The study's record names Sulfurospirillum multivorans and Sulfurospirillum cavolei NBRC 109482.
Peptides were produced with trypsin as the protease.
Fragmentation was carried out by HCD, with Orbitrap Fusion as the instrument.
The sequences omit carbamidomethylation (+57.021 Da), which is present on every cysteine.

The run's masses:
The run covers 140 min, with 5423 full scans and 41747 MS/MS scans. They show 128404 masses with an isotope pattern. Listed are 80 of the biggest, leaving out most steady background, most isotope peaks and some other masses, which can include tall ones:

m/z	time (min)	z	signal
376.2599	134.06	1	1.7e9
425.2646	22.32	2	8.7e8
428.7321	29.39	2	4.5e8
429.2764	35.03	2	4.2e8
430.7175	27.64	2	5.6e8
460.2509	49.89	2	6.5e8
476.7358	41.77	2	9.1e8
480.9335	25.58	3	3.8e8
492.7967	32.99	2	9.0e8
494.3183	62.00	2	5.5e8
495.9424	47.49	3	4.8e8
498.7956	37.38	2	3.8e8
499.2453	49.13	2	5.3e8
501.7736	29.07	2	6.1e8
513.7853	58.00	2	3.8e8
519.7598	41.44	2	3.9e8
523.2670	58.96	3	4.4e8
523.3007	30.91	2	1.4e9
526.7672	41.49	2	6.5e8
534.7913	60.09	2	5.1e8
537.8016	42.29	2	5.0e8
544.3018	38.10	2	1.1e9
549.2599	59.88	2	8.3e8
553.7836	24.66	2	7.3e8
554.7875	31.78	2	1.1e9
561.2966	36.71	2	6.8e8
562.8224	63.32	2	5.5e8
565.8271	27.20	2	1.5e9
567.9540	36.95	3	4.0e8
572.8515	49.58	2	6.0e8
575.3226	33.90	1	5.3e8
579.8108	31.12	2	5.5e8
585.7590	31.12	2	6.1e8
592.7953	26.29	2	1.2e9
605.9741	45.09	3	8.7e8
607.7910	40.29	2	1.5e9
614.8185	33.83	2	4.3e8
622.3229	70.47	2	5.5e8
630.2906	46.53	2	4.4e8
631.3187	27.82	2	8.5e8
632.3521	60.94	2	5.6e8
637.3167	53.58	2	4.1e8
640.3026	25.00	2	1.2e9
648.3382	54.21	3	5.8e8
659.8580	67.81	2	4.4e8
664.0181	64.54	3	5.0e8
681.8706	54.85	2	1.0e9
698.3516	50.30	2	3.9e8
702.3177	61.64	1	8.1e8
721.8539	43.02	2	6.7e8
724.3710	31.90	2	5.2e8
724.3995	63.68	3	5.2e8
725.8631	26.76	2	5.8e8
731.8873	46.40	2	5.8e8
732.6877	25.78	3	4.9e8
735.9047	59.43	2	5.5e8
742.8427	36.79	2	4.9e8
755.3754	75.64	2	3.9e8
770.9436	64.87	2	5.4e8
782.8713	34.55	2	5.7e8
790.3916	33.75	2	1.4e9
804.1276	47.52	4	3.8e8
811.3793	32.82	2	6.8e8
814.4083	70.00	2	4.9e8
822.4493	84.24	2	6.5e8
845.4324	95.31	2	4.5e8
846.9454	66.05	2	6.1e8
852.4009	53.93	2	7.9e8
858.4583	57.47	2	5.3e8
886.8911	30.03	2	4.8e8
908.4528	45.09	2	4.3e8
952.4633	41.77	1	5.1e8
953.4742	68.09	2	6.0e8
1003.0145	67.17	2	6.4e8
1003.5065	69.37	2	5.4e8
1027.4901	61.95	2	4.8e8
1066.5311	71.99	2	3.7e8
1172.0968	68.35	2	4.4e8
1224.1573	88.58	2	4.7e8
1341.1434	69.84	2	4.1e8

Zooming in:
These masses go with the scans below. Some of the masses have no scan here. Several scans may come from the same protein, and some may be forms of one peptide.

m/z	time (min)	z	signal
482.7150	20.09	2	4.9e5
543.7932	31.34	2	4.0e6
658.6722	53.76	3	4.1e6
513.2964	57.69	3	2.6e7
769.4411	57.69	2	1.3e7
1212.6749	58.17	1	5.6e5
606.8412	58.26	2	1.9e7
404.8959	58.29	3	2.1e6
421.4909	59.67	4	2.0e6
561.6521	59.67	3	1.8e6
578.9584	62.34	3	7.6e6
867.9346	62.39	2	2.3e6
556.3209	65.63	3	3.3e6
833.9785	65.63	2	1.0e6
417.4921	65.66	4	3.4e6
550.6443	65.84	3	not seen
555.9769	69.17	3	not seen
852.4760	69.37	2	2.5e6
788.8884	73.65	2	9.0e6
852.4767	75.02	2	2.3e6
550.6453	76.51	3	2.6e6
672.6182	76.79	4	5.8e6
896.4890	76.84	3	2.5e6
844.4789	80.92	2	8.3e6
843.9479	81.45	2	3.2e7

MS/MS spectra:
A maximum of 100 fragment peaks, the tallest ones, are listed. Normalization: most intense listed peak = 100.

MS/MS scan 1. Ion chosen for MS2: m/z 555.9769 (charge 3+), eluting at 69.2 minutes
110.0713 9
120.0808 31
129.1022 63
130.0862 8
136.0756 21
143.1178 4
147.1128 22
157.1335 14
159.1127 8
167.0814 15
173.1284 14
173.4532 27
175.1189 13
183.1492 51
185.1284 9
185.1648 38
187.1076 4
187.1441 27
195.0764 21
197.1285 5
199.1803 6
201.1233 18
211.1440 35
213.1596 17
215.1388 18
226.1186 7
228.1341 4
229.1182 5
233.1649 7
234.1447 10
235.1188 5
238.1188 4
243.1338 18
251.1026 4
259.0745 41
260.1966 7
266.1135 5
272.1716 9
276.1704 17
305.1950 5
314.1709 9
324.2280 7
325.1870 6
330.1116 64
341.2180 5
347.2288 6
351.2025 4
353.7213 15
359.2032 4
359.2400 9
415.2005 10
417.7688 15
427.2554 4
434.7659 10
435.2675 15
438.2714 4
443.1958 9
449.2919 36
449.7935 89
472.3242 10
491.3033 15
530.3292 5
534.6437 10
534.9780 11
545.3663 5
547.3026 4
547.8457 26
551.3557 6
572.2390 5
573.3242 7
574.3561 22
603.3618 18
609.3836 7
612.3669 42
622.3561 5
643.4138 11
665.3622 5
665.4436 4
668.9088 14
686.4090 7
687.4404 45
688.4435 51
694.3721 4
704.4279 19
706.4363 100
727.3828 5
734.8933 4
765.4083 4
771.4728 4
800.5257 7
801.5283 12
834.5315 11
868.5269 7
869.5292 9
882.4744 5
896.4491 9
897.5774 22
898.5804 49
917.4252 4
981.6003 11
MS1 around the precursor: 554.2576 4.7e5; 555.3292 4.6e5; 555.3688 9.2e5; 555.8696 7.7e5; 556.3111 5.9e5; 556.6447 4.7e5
Peak identities: 706.4363 = y6, 330.1116 = b3, 612.3669 = y10²⁺, 259.0745 = b2, 120.0808 = imm. F, 547.8457 = y9²⁺, 195.0764 = b2-CH4SO, 704.4279 = y12²⁺, 603.3618 = y10-H2O²⁺, 491.3033 = y8²⁺, 353.7213 = y6²⁺, 417.7688 = y7²⁺, 668.9088 = y11²⁺, 175.1189 = y1, 834.5315 = y7, 534.9780 = prec-CH4SO³⁺ 13C, 981.6003 = y8, 534.6437 = prec-CH4SO³⁺, 472.3242 = y4, 415.2005 = a4, 110.0713 = imm. H, 443.1958 = b4, 359.2400 = y3, 314.1709 = internal ALE, 609.3836 = y5, 266.1135 = b3-CH4SO, 305.1950 = y5²⁺, 572.2390 = b5, 427.2554 = internal ALEL
Assignment: [Gln->pyro-Glu]-QM[Oxidation]ALELFKPHLLAR (confidence 99%)
Probable co-eluting peptide: VLPILGGIISK, charge 2, m/z 555.37; its peaks: 147.1128 = y1, 213.1596 = b2, 234.1447 = y2, 347.2288 = y3, 574.3561 = y6, 687.4404 = y7, 800.5257 = y8, 897.5774 = y9

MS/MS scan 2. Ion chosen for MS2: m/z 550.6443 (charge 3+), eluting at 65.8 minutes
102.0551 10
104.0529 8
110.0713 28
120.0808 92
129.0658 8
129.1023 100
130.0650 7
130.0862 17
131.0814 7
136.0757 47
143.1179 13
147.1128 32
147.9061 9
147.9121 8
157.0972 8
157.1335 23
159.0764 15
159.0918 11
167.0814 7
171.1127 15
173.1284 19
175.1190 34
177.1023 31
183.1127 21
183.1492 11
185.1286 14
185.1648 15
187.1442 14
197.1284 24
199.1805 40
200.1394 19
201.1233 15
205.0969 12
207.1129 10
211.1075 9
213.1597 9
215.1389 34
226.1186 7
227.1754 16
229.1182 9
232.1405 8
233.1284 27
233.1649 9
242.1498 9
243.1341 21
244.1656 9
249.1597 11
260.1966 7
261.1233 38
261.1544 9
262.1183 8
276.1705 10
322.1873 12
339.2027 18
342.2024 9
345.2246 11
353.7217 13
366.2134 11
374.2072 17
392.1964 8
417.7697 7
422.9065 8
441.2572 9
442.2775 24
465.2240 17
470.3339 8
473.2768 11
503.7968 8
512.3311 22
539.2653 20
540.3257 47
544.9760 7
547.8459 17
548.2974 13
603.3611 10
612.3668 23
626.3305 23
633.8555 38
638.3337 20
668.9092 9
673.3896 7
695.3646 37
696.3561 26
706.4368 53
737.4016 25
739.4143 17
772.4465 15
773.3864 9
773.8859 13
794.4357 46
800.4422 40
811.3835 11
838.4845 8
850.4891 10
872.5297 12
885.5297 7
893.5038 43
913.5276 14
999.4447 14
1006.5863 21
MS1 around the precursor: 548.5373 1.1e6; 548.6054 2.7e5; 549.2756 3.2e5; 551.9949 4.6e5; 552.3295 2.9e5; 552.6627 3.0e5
Relative to scan 1, the neutral mass is about 16.00 Da lighter. Recurring here: that scan's y1, y6, y6²⁺, y7²⁺, y9²⁺, y10²⁺ and y11²⁺.
Peak identities: 120.0808 = imm. F, 706.4368 = y6, 175.1190 = y1, 110.0713 = imm. H, 612.3668 = y10²⁺, 547.8459 = y9²⁺, 353.7217 = y6²⁺, 603.3611 = y10-H2O²⁺, 102.0551 = imm. E, 668.9092 = y11²⁺, 104.0529 = imm. M, 417.7697 = y7²⁺
Assignment: [Gln->pyro-Glu]-QMALELFKPHLLAR (confidence 90%)

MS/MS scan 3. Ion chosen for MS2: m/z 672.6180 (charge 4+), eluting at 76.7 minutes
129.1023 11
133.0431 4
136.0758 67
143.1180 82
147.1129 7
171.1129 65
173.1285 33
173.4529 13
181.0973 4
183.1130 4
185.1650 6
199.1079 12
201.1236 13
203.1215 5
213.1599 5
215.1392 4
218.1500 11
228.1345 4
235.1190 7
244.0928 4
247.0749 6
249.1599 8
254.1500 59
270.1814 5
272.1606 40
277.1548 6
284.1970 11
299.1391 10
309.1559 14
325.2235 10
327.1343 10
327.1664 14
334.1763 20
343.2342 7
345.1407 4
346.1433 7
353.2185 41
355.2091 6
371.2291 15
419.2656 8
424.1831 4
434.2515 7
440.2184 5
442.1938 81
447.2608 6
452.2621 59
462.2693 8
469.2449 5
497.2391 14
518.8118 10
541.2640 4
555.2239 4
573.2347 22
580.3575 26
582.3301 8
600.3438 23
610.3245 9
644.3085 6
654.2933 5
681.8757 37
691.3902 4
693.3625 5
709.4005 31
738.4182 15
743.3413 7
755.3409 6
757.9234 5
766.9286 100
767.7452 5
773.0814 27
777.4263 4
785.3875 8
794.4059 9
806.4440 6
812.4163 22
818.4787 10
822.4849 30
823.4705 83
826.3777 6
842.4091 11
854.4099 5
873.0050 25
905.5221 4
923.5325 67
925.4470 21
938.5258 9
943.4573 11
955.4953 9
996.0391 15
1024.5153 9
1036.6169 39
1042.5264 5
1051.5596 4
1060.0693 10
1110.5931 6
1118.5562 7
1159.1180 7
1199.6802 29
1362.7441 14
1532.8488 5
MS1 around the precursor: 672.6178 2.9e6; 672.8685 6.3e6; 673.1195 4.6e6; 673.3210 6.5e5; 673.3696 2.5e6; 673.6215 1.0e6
Peak identities: 766.9286 = y13²⁺, 823.4705 = y14²⁺, 143.1180 = a2, 442.1938 = internal PTQD, 923.5325 = y8, 136.0758 = imm. Y, 171.1129 = b2, 254.1500 = b3-H2O, 452.2621 = y4, 353.2185 = b4-H2O, 272.1606 = b3, 1036.6169 = y9, 681.8757 = y11²⁺, 709.4005 = y6, 822.4849 = y7, 1199.6802 = y10, 773.0814 = y20³⁺, 580.3575 = y5, 873.0050 = y15²⁺, 600.3438 = y10²⁺, 573.2347 = internal PTQDM, 812.4163 = b8, 925.4470 = b9-H2O, 334.1763 = internal GLY, 738.4182 = y12²⁺, 996.0391 = y17²⁺, 371.2291 = b4, 327.1664 = internal PTQ, 1362.7441 = y11, 497.2391 = internal GLYY, 309.1559 = internal PTQ-H2O, 201.1236 = y2-NH3, 199.1079 = internal PT, 943.4573 = b9, 284.1970 = internal LGL, 218.1500 = y2, 129.1023 = y1-H2O, 518.8118 = y9²⁺, 327.1343 = internal YY, 299.1391 = internal YY-CO, 1060.0693 = y18²⁺, 938.5258 = y16²⁺, 1024.5153 = b10-H2O, 794.4059 = b8-H2O, 462.2693 = y8²⁺, 249.1599 = internal LY-CO, 346.1433 = internal DMV, 235.1190 = internal PH, 343.2342 = a4, 434.2515 = y4-H2O, 147.1129 = y1, 1159.1180 = y20²⁺, 185.1650 = internal VL-CO, 247.0749 = internal DM, 1110.5931 = y19²⁺, 277.1548 = internal LY, 355.2091 = y3, 447.2608 = internal LGLY, 1532.8488 = y13, 440.2184 = internal LYY, 757.9234 = y13-H2O²⁺, 1042.5264 = b10, 213.1599 = internal VL, 270.1814 = internal VLG, 1051.5596 = y18-NH3²⁺, 244.0928 = internal QD, 905.5221 = y8-H2O, 691.3902 = y6-H2O, 215.1392 = internal LT, 345.1407 = internal TQD, 541.2640 = internal YYLT, 181.0973 = internal PT-H2O
Assignment: AVTVPTQDMVLGLYYLTLEKPHAK (confidence 99%)

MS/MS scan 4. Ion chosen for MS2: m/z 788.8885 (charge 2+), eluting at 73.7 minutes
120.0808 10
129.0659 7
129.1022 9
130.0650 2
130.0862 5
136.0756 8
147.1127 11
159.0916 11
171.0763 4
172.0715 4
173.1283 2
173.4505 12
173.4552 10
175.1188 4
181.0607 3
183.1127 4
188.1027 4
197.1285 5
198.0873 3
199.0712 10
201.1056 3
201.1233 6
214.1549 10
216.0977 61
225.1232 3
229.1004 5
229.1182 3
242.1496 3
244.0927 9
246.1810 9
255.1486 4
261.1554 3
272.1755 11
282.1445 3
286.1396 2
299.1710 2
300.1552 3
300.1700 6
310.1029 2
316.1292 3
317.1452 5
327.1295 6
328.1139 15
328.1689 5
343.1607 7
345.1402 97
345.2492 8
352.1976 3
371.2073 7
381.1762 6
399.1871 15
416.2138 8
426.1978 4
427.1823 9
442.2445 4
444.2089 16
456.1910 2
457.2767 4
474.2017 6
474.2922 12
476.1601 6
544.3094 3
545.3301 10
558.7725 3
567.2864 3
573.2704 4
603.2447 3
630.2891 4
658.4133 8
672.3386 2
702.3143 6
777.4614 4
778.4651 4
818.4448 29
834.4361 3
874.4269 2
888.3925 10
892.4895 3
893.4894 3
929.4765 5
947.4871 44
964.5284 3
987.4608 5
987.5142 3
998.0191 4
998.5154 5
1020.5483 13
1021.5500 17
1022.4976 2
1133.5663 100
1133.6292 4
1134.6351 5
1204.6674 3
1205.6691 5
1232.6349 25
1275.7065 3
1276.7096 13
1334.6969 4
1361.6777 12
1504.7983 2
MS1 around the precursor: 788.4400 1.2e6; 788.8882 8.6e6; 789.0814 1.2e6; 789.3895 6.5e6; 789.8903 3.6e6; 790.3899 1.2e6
Peak identities: 1133.5663 = y9, 345.1402 = b3, 216.0977 = b2, 947.4871 = y8, 818.4448 = y7, 1232.6349 = y10, 444.2089 = b4, 328.1139 = b3-NH3, 474.2922 = y4, 1361.6777 = y11, 147.1127 = y1, 159.0916 = imm. W, 545.3301 = y5, 199.0712 = b2-NH3, 427.1823 = b4-NH3, 244.0927 = internal NE, 129.1022 = y1-H2O, 246.1810 = y2, 345.2492 = y3, 658.4133 = y6, 416.2138 = a4, 343.1607 = internal NEV, 201.1233 = internal EV-CO, 327.1295 = b3-H2O, 476.1601 = internal WEC, 474.2017 = internal ECLA, 130.0862 = y1-NH3, 317.1452 = a3, 929.4765 = y8-H2O, 188.1027 = a2, 426.1978 = b4-H2O, 630.2891 = b5, 558.7725 = y9-NH3²⁺, 567.2864 = y9²⁺, 316.1292 = internal WE, 300.1552 = internal AEV, 282.1445 = internal AEV-H2O, 229.1182 = internal EV, 198.0873 = b2-H2O, 672.3386 = y11-H2O²⁺
Assignment: TNEVWECLAEVVK (confidence 99%)
Probable co-eluting peptide: QIGAPMVYGLSIFEDAKSPVNK, charge 3, m/z 788.75; its peaks: 242.1496 = b2, 261.1554 = y2, 299.1710 = b3, 457.2767 = y4, 544.3094 = y5, 987.5142 = y9, 1334.6969 = y12, 1504.7983 = y14

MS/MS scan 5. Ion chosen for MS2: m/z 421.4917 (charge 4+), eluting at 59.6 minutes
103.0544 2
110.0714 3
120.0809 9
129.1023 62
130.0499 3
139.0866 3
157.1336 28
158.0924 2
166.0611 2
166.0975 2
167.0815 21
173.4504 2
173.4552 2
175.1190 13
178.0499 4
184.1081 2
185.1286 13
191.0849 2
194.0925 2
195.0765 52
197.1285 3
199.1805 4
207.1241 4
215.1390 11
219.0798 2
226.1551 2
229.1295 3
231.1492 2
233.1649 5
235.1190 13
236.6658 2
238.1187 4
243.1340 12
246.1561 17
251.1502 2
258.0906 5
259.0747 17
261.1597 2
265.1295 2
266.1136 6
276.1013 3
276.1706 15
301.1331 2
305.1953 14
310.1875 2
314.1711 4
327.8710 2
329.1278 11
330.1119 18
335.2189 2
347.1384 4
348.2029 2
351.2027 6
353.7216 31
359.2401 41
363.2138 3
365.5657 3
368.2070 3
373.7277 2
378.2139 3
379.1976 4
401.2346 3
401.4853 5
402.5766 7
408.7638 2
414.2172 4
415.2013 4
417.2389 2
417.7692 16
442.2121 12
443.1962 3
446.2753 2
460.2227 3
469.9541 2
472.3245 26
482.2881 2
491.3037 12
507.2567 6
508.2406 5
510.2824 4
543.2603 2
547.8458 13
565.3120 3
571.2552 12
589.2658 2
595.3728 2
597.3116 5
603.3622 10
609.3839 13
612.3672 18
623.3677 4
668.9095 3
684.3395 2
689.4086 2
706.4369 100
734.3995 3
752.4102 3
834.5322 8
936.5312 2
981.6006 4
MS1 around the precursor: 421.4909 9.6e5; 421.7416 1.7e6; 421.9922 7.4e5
Relative to scan 1, this peptide measures about 17.03 Da heavier. Recurring here: that scan's y6²⁺, y7, y7²⁺, y8, y8²⁺, y9²⁺, y10²⁺ and y11²⁺. Moved by the same mass: that scan's b2 to 276.1013, b3 to 347.1384, b4 to 460.2227, b5 to 589.2658.
Peak identities: 706.4369 = y6, 359.2401 = y3, 353.7216 = y6²⁺, 157.1336 = internal AL-CO, 472.3245 = y4, 330.1119 = b3-NH3, 612.3672 = y10²⁺, 246.1561 = y2, 259.0747 = b2-NH3, 417.7692 = y7²⁺, 276.1706 = internal FK, 305.1953 = y5²⁺, 175.1190 = y1, 609.3839 = y5, 547.8458 = y9²⁺, 235.1190 = internal PH, 185.1286 = internal AL, 442.2121 = b4-H2O, 243.1340 = internal LE, 571.2552 = b5-H2O, 491.3037 = y8²⁺, 215.1390 = internal LE-CO, 329.1278 = b3-H2O, 603.3622 = y10-H2O²⁺, 120.0809 = imm. F, 834.5322 = y7, 258.0906 = b2-H2O, 233.1649 = internal LF-CO, 597.3116 = b10-H2O²⁺, 347.1384 = b3, 981.6006 = y8, 314.1711 = internal ALE, 207.1241 = internal PH-CO, 510.2824 = internal FKPH, 229.1295 = y2-NH3, 110.0714 = imm. H, 443.1962 = b4-NH3, 276.1013 = b2, 460.2227 = b4, 363.2138 = internal KPH, 668.9095 = y11²⁺, 365.5657 = y9³⁺, 684.3395 = b6-H2O, 348.2029 = internal PHL, 226.1551 = internal KP, 469.9541 = y12³⁺, 236.6658 = y4²⁺, 446.2753 = y11³⁺, 689.4086 = y6-NH3, 327.8710 = y8³⁺, 158.0924 = y1-NH3, 251.1502 = internal HL, 589.2658 = b5, 191.0849 = internal M[Oxidation]A-CO, 219.0798 = internal M[Oxidation]A, 261.1597 = internal LF, 417.2389 = prec-NH3⁴⁺
Assignment: QM[Oxidation]ALELFKPHLLAR (confidence 99%)

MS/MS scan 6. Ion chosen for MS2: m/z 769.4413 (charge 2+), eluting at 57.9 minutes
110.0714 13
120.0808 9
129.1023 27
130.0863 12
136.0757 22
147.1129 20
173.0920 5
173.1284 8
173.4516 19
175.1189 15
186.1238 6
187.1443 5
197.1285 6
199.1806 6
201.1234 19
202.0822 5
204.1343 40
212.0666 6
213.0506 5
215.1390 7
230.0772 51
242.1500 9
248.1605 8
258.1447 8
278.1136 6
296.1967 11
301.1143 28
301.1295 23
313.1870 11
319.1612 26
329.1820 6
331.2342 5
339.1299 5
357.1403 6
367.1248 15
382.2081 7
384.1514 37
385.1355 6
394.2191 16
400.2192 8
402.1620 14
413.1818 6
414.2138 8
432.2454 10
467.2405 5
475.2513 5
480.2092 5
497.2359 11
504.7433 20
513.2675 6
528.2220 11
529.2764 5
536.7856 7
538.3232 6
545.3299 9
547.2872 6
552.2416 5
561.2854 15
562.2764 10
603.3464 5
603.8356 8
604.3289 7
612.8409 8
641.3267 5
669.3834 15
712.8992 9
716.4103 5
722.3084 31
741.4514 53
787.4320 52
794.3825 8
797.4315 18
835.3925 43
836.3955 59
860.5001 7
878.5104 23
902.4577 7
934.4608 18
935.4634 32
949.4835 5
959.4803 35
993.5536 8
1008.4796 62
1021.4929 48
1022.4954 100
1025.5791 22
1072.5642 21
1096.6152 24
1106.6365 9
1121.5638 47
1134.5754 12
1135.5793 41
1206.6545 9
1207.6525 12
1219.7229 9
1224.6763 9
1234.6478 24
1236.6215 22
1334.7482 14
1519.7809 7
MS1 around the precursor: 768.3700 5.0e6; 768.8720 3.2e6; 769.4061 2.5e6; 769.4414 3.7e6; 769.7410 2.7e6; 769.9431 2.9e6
Peak identities: 741.4514 = y7, 204.1343 = y2, 129.1023 = y1-H2O, 319.1612 = y3, 1096.6152 = y10, 878.5104 = y8, 1025.5791 = y9, 147.1129 = y1, 201.1234 = b2, 797.4315 = b7, 669.3834 = y12²⁺, 1334.7482 = b12, 110.0714 = imm. H, 130.0863 = y1-NH3, 1207.6525 = y11-NH3, 313.1870 = internal IQA, 296.1967 = b3-H2O, 432.2454 = y4, 1106.6365 = b10, 120.0808 = imm. F, 1219.7229 = b11, 1224.6763 = y11, 712.8992 = y13²⁺, 545.3299 = y5, 1206.6545 = y11-H2O, 173.1284 = a2, 612.8409 = y11²⁺, 400.2192 = internal SIQA, 603.8356 = y11-H2O²⁺, 993.5536 = b9, 860.5001 = y8-H2O, 604.3289 = y11-NH3²⁺, 329.1820 = internal SIQ, 538.3232 = internal PVLID, 186.1238 = y2-H2O
Assignment: LSIQAFHPVLIDGK (confidence 99%)
Probable co-eluting peptide: DNATLSVLCCNLR, charge 2, m/z 768.37; its peaks: 175.1189 = y1, 230.0772 = b2, 301.1143 = b3, 402.1620 = b4, 562.2764 = y4, 722.3084 = y5, 835.3925 = y6, 934.4608 = y7, 1021.4929 = y8, 1134.5754 = y9

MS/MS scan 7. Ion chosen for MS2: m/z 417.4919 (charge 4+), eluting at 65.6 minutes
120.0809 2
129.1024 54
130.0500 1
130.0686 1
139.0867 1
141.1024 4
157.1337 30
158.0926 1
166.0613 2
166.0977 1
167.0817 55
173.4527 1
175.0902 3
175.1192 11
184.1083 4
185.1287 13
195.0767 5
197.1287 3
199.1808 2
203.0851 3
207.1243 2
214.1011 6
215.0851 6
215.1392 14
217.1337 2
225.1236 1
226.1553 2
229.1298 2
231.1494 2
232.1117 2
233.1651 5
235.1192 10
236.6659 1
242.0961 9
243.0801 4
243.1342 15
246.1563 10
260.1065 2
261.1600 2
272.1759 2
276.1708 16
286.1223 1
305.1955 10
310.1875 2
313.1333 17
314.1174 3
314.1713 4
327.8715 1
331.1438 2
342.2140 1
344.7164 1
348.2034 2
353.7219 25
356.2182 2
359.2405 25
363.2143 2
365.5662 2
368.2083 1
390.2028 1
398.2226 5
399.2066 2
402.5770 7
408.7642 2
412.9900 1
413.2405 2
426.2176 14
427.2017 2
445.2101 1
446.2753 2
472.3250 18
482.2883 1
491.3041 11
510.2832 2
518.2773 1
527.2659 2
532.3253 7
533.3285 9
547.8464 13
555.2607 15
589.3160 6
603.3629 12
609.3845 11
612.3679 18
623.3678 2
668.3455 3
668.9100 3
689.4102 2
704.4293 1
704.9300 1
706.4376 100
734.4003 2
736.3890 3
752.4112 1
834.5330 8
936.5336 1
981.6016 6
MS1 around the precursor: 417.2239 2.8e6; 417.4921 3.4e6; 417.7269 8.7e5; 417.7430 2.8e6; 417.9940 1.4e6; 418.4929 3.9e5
Against scan 5, this peptide measures about 16.00 Da lighter. The peaks in common include that scan's y8, y8²⁺, y8³⁺, y9²⁺, y9³⁺, y10²⁺, y11²⁺ and y11³⁺. Moved by the same mass: scan 5's b2 to 260.1065, b3 to 331.1438.
Peak identities: 706.4376 = y6, 157.1337 = internal AL-CO, 353.7219 = y6²⁺, 359.2405 = y3, 472.3250 = y4, 612.3679 = y10²⁺, 313.1333 = b3-H2O, 276.1708 = internal FK, 243.1342 = internal LE, 555.2607 = b5-H2O, 215.1392 = internal LE-CO, 426.2176 = b4-H2O, 185.1287 = internal AL, 547.8464 = y9²⁺, 603.3629 = y10-H2O²⁺, 491.3041 = y8²⁺, 609.3845 = y5, 175.1192 = y1, 305.1955 = y5²⁺, 246.1563 = y2, 235.1192 = internal PH, 242.0961 = b2-H2O, 834.5330 = y7, 532.3253 = internal PHLLA, 589.3160 = b10-H2O²⁺, 981.6016 = y8, 233.1651 = internal LF-CO, 314.1713 = internal ALE, 243.0801 = b2-NH3, 314.1174 = b3-NH3, 668.9100 = y11²⁺, 175.0902 = internal MA-CO, 668.3455 = b6-H2O, 203.0851 = internal MA, 689.4102 = y6-NH3, 331.1438 = b3, 207.1243 = internal PH-CO, 510.2832 = internal FKPH, 446.2753 = y11³⁺, 229.1298 = y2-NH3, 226.1553 = internal KP, 232.1117 = a2, 363.2143 = internal KPH, 413.2405 = prec-NH3⁴⁺, 365.5662 = y9³⁺, 356.2182 = internal LEL, 427.2017 = b4-NH3, 120.0809 = imm. F, 260.1065 = b2, 348.2034 = internal PHL, 261.1600 = internal LF, 158.0926 = y1-NH3, 327.8715 = y8³⁺, 236.6659 = y4²⁺, 390.2028 = internal ELF, 704.9300 = y12²⁺ 13C, 704.4293 = y12²⁺, 412.9900 = prec-H2O⁴⁺, 225.1236 = internal LE-H2O, 342.2140 = y3-NH3, 445.2101 = internal MALE
Assignment: QMALELFKPHLLAR (confidence 99%)

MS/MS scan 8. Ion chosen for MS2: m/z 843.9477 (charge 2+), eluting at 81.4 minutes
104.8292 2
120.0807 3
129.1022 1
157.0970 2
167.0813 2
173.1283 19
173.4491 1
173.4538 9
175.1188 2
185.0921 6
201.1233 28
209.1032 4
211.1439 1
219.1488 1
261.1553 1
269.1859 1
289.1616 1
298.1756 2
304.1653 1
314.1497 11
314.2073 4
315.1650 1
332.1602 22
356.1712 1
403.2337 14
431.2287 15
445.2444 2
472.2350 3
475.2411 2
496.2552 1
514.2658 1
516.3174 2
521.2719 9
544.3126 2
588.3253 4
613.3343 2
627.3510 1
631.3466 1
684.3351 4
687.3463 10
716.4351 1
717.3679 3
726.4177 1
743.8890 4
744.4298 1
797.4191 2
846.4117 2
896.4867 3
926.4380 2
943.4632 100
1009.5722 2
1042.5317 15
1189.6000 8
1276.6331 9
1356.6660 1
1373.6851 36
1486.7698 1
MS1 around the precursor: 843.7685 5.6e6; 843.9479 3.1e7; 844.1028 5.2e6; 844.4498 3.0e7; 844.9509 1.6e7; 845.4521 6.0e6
Peak identities: 943.4632 = y7, 1373.6851 = y11, 201.1233 = b2, 332.1602 = internal PSF, 173.1283 = a2, 431.2287 = internal PSFV, 1042.5317 = y8, 314.1497 = internal PSF-H2O, 687.3463 = y11²⁺, 1276.6331 = y10, 1189.6000 = y9, 185.0921 = internal PS, 314.2073 = b3, 743.8890 = y12²⁺, 588.3253 = y4, 472.2350 = y7²⁺, 717.3679 = y5, 120.0807 = imm. F, 167.0813 = internal PS-H2O, 846.4117 = y6, 157.0970 = internal PS-CO, 926.4380 = y7-NH3, 475.2411 = y3, 445.2444 = internal LPSF, 175.1188 = y1, 298.1756 = internal LPS, 716.4351 = a7, 627.3510 = b6-H2O, 1486.7698 = y12, 289.1616 = y2, 744.4298 = b7, 726.4177 = b7-H2O, 1356.6660 = y11-NH3, 211.1439 = internal LP
Assignment: SILPSFVPEELWNR (confidence 99%)

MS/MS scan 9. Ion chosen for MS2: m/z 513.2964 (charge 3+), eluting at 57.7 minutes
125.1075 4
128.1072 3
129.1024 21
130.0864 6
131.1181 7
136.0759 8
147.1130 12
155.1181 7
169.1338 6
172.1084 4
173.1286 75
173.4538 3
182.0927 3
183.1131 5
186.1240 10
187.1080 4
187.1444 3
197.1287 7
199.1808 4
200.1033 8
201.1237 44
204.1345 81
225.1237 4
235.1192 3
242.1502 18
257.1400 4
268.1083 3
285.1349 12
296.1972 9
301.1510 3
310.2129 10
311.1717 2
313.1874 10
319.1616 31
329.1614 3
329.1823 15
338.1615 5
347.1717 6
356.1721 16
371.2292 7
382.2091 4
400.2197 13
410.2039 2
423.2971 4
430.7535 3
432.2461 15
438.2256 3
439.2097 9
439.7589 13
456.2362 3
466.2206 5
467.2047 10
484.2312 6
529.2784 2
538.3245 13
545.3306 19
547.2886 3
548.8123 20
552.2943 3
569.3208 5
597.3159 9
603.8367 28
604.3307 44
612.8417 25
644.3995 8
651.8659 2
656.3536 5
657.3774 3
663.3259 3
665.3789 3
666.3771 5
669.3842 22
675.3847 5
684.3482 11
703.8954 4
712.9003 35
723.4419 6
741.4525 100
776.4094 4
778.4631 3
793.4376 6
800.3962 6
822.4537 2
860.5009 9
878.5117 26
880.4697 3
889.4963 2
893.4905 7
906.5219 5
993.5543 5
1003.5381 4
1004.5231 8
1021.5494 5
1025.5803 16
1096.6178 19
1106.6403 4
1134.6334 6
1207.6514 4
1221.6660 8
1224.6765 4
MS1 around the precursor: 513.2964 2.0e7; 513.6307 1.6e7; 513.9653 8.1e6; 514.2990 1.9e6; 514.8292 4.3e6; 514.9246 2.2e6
The same neutral mass as scan 6, in a different charge state and at about the same time. The peaks in common include scan 6's y7, y8, y9, y10, y11, y11²⁺, y12²⁺ and y13²⁺.
Peak identities: 741.4525 = y7, 204.1345 = y2, 173.1286 = a2, 201.1237 = b2, 604.3307 = y11-NH3²⁺, 712.9003 = y13²⁺, 319.1616 = y3, 603.8367 = y11-H2O²⁺, 878.5117 = y8, 612.8417 = y11²⁺, 669.3842 = y12²⁺, 129.1024 = y1-H2O, 548.8123 = y10²⁺, 1096.6178 = y10, 545.3306 = y5, 242.1502 = internal IQ, 356.1721 = internal AFH, 1025.5803 = y9, 329.1823 = internal SIQ, 432.2461 = y4, 439.7589 = y8²⁺, 538.3245 = internal PVLID, 400.2197 = internal SIQA, 147.1130 = y1, 285.1349 = internal FH, 313.1874 = internal IQA, 310.2129 = internal PVL, 186.1240 = y2-H2O, 860.5009 = y8-H2O, 296.1972 = b3-H2O, 200.1033 = internal QA, 644.3995 = y6, 371.2292 = y7²⁺, 197.1287 = internal PV, 347.1717 = internal QAF, 484.2312 = internal QAFH, 130.0864 = y1-NH3, 723.4419 = y7-H2O, 169.1338 = internal PV-CO, 183.1131 = b2-H2O, 993.5543 = b9, 257.1400 = internal FH-CO, 1207.6514 = y11-NH3, 703.8954 = y13-H2O²⁺, 187.1080 = y2-NH3, 423.2971 = internal PVLI, 1224.6765 = y11, 1106.6403 = b10, 172.1084 = internal QA-CO, 301.1510 = y3-H2O, 430.7535 = y8-H2O²⁺, 235.1192 = internal HP, 311.1717 = internal SIQ-H2O
Assignment: LSIQAFHPVLIDGK (confidence 99%)

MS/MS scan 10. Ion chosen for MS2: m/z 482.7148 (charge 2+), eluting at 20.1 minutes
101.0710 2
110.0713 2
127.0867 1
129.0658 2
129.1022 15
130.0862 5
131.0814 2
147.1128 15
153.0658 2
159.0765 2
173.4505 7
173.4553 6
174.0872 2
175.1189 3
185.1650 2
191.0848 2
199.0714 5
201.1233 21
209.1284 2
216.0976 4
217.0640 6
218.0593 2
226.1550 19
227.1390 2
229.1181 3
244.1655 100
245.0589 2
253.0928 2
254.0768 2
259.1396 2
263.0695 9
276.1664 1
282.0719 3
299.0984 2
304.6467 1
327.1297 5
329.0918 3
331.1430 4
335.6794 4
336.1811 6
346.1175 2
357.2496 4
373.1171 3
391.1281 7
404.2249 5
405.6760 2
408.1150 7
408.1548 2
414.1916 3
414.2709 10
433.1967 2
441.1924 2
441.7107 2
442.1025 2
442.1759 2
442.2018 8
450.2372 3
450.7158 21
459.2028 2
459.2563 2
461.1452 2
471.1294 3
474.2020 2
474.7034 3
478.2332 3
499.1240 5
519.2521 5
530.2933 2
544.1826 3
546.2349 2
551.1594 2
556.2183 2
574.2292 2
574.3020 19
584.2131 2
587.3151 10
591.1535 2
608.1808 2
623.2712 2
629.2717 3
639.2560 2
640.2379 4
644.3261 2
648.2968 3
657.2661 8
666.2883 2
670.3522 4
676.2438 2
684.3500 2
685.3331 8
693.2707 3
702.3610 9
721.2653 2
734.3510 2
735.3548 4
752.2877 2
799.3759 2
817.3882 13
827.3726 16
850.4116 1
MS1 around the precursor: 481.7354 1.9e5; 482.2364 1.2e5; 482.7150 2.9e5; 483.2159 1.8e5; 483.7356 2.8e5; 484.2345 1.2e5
Peak identities: 244.1655 = y2, 450.7158 = prec-CH4SO²⁺, 226.1550 = y2-H2O, 574.3020 = y5, 147.1128 = y1, 129.1022 = y1-H2O, 817.3882 = y7, 414.2709 = y4, 702.3610 = y6, 263.0695 = b2, 657.2661 = b6-CH4SO, 685.3331 = y6-NH3, 391.1281 = b3, 199.0714 = b2-CH4SO, 327.1297 = b3-CH4SO, 130.0862 = y1-NH3, 357.2496 = y3, 331.1430 = internal CGL, 544.1826 = b5-CH4SO, 693.2707 = a6, 373.1171 = b3-H2O, 474.7034 = prec-NH3²⁺ 13C, 608.1808 = b5, 101.0710 = imm. Q, 461.1452 = internal DQCG, 474.2020 = prec-NH3²⁺, 346.1175 = internal QCG, 245.0589 = b2-H2O, 721.2653 = b6, 218.0593 = internal CG, 591.1535 = b5-NH3, 227.1390 = y2-NH3, 459.2028 = internal QCGL, 551.1594 = b4, 799.3759 = y7-H2O
Assignment: M[Oxidation]DQCGLPK (confidence 99%)

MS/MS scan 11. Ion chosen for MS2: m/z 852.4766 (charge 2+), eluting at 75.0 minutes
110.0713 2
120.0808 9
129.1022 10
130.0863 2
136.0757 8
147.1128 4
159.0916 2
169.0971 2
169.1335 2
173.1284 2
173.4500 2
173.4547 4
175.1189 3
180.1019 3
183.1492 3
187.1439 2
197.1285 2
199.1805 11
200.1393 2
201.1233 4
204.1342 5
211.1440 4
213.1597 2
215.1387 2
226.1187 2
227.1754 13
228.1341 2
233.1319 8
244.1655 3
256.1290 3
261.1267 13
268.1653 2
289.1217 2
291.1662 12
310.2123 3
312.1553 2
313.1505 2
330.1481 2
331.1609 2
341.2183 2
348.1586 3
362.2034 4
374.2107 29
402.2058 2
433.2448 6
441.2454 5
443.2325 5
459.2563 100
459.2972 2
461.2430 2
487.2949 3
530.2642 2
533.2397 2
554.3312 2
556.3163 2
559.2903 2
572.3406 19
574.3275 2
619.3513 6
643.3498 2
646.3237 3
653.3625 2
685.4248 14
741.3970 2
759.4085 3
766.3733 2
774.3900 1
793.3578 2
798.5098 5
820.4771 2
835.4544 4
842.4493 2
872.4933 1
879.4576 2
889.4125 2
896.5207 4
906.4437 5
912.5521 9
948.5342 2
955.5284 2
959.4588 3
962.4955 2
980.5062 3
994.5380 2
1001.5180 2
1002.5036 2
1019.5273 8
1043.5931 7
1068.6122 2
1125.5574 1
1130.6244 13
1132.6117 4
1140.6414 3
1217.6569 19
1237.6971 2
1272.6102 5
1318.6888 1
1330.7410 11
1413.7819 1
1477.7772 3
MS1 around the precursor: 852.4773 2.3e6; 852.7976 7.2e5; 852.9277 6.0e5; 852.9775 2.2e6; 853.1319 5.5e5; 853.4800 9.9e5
Peak identities: 459.2563 = y5, 374.2107 = b3, 572.3406 = y6, 1217.6569 = y12, 685.4248 = y7, 227.1754 = b2, 261.1267 = internal LM[Oxidation], 1130.6244 = y11, 291.1662 = y3, 199.1805 = a2, 1330.7410 = y13, 129.1022 = y1-H2O, 912.5521 = y9, 1019.5273 = b9, 233.1319 = internal LM[Oxidation]-CO, 1043.5931 = y10, 906.4437 = b8, 441.2454 = y5-H2O, 204.1342 = y2, 798.5098 = y8, 1132.6117 = b10, 147.1128 = y1, 362.2034 = y4, 201.1233 = internal LS, 211.1440 = internal LP, 183.1492 = internal LP-CO, 348.1586 = internal M[Oxidation]LS, 487.2949 = b4, 1477.7772 = y14, 310.2123 = b3-CH4SO, 256.1290 = internal PAS, 173.1284 = internal LS-CO, 1002.5036 = b9-NH3, 574.3275 = b5, 955.5284 = b9-CH4SO, 130.0863 = y1-NH3, 554.3312 = y6-H2O, 169.0971 = internal PA, 820.4771 = prec-CH4SO²⁺, 330.1481 = internal M[Oxidation]LS-H2O, 461.2430 = internal LM[Oxidation]LS, 341.2183 = internal NIL, 228.1341 = internal NI, 200.1393 = internal NI-CO, 889.4125 = b8-NH3, 1068.6122 = b10-CH4SO, 556.3163 = b5-H2O, 643.3498 = b6-H2O, 1001.5180 = b9-H2O, 459.2972 = a4, 313.1505 = internal PASG, 842.4493 = b8-CH4SO, 1413.7819 = b13, 774.3900 = b7-H2O
Assignment: ILM[Oxidation]LSSMNILLPASGK (confidence 99%)
Probable co-eluting peptide: FKLPM[Oxidation]LNPVDFPPFPQIDAKPK, charge 3, m/z 852.47; its peaks: 244.1655 = y2, 896.5207 = y8, 1140.6414 = y10, 1237.6971 = y11, 1318.6888 = b11

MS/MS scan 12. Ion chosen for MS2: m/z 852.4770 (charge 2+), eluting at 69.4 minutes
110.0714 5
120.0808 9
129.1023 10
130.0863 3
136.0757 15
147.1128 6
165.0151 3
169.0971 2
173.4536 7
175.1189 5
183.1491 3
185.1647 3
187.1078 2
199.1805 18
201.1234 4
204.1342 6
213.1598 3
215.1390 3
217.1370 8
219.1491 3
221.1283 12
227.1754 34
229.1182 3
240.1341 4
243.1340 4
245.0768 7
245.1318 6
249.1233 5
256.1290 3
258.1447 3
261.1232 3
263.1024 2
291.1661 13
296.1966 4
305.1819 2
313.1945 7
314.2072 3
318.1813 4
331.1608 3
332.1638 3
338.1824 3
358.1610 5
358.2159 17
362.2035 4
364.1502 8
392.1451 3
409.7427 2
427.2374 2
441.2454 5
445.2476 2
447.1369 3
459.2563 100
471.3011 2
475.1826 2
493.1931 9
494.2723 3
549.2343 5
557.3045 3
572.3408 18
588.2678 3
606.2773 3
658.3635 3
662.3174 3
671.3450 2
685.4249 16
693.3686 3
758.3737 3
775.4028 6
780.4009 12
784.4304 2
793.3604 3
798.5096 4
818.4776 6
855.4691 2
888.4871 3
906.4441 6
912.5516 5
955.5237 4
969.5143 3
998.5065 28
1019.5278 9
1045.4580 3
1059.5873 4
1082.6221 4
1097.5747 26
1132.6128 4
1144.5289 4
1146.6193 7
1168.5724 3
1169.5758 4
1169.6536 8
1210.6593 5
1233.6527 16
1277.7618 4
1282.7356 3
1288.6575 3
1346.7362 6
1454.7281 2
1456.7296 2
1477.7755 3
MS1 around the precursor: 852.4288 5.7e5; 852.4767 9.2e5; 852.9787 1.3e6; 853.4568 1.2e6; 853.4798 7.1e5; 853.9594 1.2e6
The same precursor as scan 11, but 6 min earlier. A modification may sit on another residue here, which would move the fragments between the two sites. Recurring here: scan 11's y3, y4, y5, y6, y7, y8, y9 and y14.
Peak identities: 459.2563 = y5, 227.1754 = b2, 572.3408 = y6, 199.1805 = a2, 358.2159 = b3, 685.4249 = y7, 1233.6527 = y12, 291.1661 = y3, 129.1023 = y1-H2O, 1019.5278 = b9, 217.1370 = internal LM-CO, 1169.6536 = y12-CH4SO, 1146.6193 = y11, 906.4441 = b8, 245.1318 = internal LM, 147.1128 = y1, 204.1342 = y2, 1346.7362 = y13, 441.2454 = y5-H2O, 912.5516 = y9, 798.5096 = y8, 201.1234 = internal LS, 1082.6221 = y11-CH4SO, 362.2035 = y4, 1059.5873 = y10, 1132.6128 = b10, 955.5237 = b9-CH4SO, 1477.7755 = y14, 1282.7356 = y13-CH4SO, 332.1638 = internal MLS, 256.1290 = internal PAS, 130.0863 = y1-NH3, 169.0971 = internal PA, 445.2476 = internal LMLS, 187.1078 = y2-NH3, 471.3011 = b4
Assignment: ILMLSSM[Oxidation]NILLPASGK (confidence 99%)

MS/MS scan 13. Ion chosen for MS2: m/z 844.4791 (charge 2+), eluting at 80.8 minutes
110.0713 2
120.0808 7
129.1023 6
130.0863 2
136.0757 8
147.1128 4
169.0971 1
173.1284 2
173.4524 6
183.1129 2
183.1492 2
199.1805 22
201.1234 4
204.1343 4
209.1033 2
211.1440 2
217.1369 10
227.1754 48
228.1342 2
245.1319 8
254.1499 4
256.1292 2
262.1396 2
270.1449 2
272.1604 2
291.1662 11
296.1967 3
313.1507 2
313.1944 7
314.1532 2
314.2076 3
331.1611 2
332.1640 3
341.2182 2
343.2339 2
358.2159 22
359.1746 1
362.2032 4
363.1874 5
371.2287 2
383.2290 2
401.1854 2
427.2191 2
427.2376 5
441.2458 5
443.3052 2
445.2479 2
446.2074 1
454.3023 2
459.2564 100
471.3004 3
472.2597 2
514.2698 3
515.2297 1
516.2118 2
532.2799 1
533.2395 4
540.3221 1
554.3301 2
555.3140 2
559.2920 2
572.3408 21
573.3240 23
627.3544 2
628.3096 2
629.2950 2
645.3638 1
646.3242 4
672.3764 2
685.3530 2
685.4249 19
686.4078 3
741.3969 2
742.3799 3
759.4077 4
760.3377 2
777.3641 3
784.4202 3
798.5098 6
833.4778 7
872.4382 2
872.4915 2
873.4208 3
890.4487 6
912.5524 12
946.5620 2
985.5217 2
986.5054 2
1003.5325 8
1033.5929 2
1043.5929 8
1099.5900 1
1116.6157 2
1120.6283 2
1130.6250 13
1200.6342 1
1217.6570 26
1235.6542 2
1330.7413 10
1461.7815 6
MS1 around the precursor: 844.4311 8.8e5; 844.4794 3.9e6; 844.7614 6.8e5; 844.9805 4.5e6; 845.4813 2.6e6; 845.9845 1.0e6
Relative to scan 11, this peptide measures about 15.99 Da lighter. The peaks in common include that scan's y6, y7, y8, y9, y10, y11, y12 and y13. Shifted by that mass: scan 11's b3 to 358.2159, b4 to 471.3004, b8 to 890.4487, b9 to 1003.5325, b10 to 1116.6157.
Peak identities: 459.2564 = y5, 227.1754 = b2, 1217.6570 = y12, 199.1805 = a2, 358.2159 = b3, 572.3408 = y6, 685.4249 = y7, 1130.6250 = y11, 912.5524 = y9, 291.1662 = y3, 217.1369 = internal LM-CO, 1330.7413 = y13, 245.1319 = internal LM, 1003.5325 = b9, 1043.5929 = y10, 1461.7815 = y14, 129.1023 = y1-H2O, 890.4487 = b8, 798.5098 = y8, 441.2458 = y5-H2O, 201.1234 = internal LS, 204.1343 = y2, 362.2032 = y4, 147.1128 = y1, 471.3004 = b4, 332.1640 = internal MLS, 873.4208 = b8-NH3, 445.2479 = internal LMLS, 314.1532 = internal MLS-H2O, 1116.6157 = b10, 173.1284 = internal LS-CO, 443.3052 = a4, 256.1292 = internal PAS, 341.2182 = internal NIL, 228.1342 = internal NI, 211.1440 = internal LP, 183.1129 = internal LS-H2O, 627.3544 = b6-H2O, 986.5054 = b9-NH3, 554.3301 = y6-H2O, 872.4382 = b8-H2O, 313.1507 = internal PASG, 130.0863 = y1-NH3, 985.5217 = b9-H2O, 454.3023 = internal NILL, 183.1492 = internal LP-CO, 555.3140 = y6-NH3, 472.2597 = internal MNIL, 645.3638 = b6, 169.0971 = internal PA, 359.1746 = internal MNI, 540.3221 = b5-H2O, 1099.5900 = b10-NH3, 1200.6342 = y12-NH3, 446.2074 = internal SMNI
Assignment: ILMLSSMNILLPASGK (confidence 99%)

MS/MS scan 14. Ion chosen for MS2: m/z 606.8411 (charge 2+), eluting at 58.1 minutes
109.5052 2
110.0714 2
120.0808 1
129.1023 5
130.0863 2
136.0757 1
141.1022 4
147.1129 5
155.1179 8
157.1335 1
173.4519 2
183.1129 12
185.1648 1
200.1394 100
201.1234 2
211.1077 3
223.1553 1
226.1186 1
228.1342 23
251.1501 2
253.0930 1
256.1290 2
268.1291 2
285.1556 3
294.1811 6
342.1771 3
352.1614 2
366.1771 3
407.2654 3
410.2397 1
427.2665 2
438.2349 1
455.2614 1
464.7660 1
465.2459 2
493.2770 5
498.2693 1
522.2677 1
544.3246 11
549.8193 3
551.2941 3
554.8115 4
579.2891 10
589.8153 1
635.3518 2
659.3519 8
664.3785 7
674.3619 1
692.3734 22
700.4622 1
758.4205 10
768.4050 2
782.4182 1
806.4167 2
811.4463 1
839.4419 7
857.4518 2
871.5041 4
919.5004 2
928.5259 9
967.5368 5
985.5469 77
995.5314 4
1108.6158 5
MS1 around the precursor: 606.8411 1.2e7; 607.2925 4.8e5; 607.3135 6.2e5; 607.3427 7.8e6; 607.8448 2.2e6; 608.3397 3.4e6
Peak identities: 200.1394 = a2, 985.5469 = y9, 228.1342 = b2, 544.3246 = y4, 758.4205 = y6, 928.5259 = y8, 659.3519 = y5, 294.1811 = y2, 493.2770 = y9²⁺, 129.1023 = y1-H2O, 147.1129 = y1, 967.5368 = y9-H2O, 871.5041 = y7, 285.1556 = b3, 342.1771 = b4, 549.8193 = y10²⁺, 407.2654 = y3, 366.1771 = internal DHI, 211.1077 = b2-NH3, 251.1501 = internal HI, 130.0863 = y1-NH3, 465.2459 = internal LVDH, 352.1614 = internal VDH, 427.2665 = a5, 110.0714 = imm. H, 268.1291 = b3-NH3, 919.5004 = b9, 806.4167 = b8, 253.0930 = internal DH, 464.7660 = y8²⁺, 223.1553 = internal HI-CO, 120.0808 = imm. F, 455.2614 = b5, 438.2349 = b5-NH3
Assignment: NIGGLVDHIFK (confidence 99%)

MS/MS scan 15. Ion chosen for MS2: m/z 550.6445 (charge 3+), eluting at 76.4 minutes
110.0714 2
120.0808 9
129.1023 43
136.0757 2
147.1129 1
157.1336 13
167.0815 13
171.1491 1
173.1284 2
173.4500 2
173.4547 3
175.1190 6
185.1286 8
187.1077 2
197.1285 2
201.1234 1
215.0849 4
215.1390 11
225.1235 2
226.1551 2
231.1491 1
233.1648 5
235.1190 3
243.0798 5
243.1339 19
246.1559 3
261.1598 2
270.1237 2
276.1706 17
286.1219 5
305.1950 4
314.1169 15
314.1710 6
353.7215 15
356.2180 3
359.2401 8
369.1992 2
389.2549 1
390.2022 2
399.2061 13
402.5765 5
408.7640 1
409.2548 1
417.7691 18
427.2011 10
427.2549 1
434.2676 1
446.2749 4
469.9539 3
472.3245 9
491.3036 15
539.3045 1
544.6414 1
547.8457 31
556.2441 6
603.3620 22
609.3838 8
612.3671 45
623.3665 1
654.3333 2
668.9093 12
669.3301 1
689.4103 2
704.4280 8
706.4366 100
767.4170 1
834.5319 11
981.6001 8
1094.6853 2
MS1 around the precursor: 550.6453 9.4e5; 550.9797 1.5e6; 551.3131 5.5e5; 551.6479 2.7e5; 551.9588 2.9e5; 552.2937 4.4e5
The same precursor as scan 2, but 11 min later. Shared peaks include that scan's y1, y6, y6²⁺, y7²⁺, y9²⁺, y10²⁺ and y11²⁺.
Peak identities: 706.4366 = y6, 612.3671 = y10²⁺, 547.8457 = y9²⁺, 603.3620 = y10-H2O²⁺, 243.1339 = internal LE, 417.7691 = y7²⁺, 276.1706 = internal FK, 314.1169 = b3, 353.7215 = y6²⁺, 491.3036 = y8²⁺, 157.1336 = internal AL-CO, 399.2061 = a4, 668.9093 = y11²⁺, 215.1390 = internal LE-CO, 834.5319 = y7, 427.2011 = b4, 472.3245 = y4, 120.0808 = imm. F, 981.6001 = y8, 704.4280 = y12²⁺, 185.1286 = internal AL, 609.3838 = y5, 359.2401 = y3, 556.2441 = b5, 175.1190 = y1, 314.1710 = internal ALE, 286.1219 = a3, 243.0798 = b2, 233.1648 = internal LF-CO, 305.1950 = y5²⁺, 446.2749 = y11³⁺, 215.0849 = a2, 235.1190 = internal PH, 356.2180 = internal LEL, 469.9539 = y12³⁺, 246.1559 = y2, 110.0714 = imm. H, 390.2022 = internal ELF, 261.1598 = internal LF, 226.1551 = internal KP, 225.1235 = internal LE-H2O, 1094.6853 = y9, 689.4103 = y6-NH3, 409.2548 = y7-NH3²⁺, 669.3301 = b6, 544.6414 = prec-H2O³⁺, 389.2549 = internal LFK, 427.2549 = internal ALEL
Assignment: [Gln->pyro-Glu]-QMALELFKPHLLAR (confidence 99%)

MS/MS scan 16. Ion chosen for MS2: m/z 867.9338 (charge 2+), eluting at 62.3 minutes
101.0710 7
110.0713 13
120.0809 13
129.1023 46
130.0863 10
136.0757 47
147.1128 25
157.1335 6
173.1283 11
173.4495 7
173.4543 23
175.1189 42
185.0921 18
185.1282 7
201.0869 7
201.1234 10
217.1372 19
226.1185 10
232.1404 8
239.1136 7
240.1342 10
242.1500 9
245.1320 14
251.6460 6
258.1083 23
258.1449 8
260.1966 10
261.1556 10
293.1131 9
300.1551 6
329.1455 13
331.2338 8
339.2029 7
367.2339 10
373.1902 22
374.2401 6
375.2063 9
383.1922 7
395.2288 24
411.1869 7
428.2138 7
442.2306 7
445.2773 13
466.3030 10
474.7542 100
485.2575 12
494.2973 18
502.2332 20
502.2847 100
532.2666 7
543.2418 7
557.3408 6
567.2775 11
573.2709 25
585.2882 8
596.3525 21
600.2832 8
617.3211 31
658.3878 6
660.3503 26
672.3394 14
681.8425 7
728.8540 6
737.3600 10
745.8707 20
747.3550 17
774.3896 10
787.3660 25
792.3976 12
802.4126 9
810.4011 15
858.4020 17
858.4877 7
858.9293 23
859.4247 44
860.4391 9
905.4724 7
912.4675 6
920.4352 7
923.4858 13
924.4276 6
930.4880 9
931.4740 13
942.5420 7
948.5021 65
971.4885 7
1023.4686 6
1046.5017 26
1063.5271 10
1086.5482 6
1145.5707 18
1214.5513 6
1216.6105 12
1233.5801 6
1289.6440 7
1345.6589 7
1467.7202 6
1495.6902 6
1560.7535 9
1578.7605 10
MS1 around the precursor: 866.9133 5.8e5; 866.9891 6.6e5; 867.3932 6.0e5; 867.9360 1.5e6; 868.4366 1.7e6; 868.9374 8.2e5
Peak identities: 474.7542 = y8²⁺, 502.2847 = y4, 948.5021 = y8, 859.4247 = prec-NH3²⁺, 175.1189 = y1, 1046.5017 = y9-NH3, 787.3660 = b7, 573.2709 = b5, 858.9293 = prec-H2O²⁺, 258.1083 = internal QE, 373.1902 = b3, 502.2332 = b4, 745.8707 = y13²⁺, 217.1372 = a2, 1145.5707 = y10-NH3, 858.4020 = b8, 747.3550 = y6-NH3, 245.1320 = b2, 672.3394 = b6, 120.0809 = imm. F, 329.1455 = internal QEA, 931.4740 = y8-NH3, 485.2575 = y4-NH3, 1216.6105 = y11-NH3, 1063.5271 = y9, 737.3600 = y13-NH3²⁺, 1560.7535 = b14, 860.4391 = y7-NH3, 930.4880 = y8-H2O, 242.1500 = internal LQ, 802.4126 = y14²⁺, 600.2832 = y5-NH3, 428.2138 = internal QEAV, 101.0710 = imm. Q, 185.1282 = internal AL, 1345.6589 = y12-NH3, 442.2306 = internal LQEA, 681.8425 = y12²⁺, 532.2666 = y9²⁺, 971.4885 = b9, 201.0869 = internal EA, 300.1551 = internal EAV, 1233.5801 = b11, 157.1335 = internal AL-CO
Assignment: MLQEAVDALFDNGRR (confidence 99%)

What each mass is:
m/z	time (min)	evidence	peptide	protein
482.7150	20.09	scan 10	M[Oxidation]DQCGLPK	rpoC
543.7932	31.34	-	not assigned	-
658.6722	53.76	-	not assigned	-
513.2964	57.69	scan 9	LSIQAFHPVLIDGK	rpoC
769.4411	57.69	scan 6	LSIQAFHPVLIDGK	rpoC
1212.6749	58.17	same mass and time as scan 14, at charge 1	NIGGLVDHIFK	rpoC
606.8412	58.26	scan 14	NIGGLVDHIFK	rpoC
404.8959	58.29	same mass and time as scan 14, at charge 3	NIGGLVDHIFK	rpoC
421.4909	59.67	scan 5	QM[Oxidation]ALELFKPHLLAR	rpoC
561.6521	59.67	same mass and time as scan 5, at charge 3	QM[Oxidation]ALELFKPHLLAR	rpoC
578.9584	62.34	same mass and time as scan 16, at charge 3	MLQEAVDALFDNGRR	rpoC
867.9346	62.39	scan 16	MLQEAVDALFDNGRR	rpoC
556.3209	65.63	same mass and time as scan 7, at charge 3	QMALELFKPHLLAR	rpoC
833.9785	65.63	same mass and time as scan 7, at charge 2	QMALELFKPHLLAR	rpoC
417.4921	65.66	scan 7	QMALELFKPHLLAR	rpoC
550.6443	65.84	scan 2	[Gln->pyro-Glu]-QMALELFKPHLLAR	rpoC
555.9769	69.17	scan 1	[Gln->pyro-Glu]-QM[Oxidation]ALELFKPHLLAR	rpoC
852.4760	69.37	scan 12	ILMLSSM[Oxidation]NILLPASGK	rpoC
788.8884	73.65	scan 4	TNEVWECLAEVVK	rpoC
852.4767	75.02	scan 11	ILM[Oxidation]LSSMNILLPASGK	rpoC
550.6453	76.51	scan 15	[Gln->pyro-Glu]-QMALELFKPHLLAR	rpoC
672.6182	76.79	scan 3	AVTVPTQDMVLGLYYLTLEKPHAK	rpoC
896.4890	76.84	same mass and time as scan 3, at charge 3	AVTVPTQDMVLGLYYLTLEKPHAK	rpoC
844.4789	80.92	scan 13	ILMLSSMNILLPASGK	rpoC
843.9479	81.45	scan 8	SILPSFVPEELWNR	rpoC

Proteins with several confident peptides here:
- Scans 1, 2, 3, 4, 5, 6, 7, 8, 9, 10, 11, 12, 13, 14, 15 and 16: 9 peptides of DNA-directed RNA polymerase subunit beta' (rpoC, A0AA86AKX5). These scans cover residues 308-322, 373-394, 415-427, 442-455, 492-531, 578-591 and 597-607 of its 1508 residues.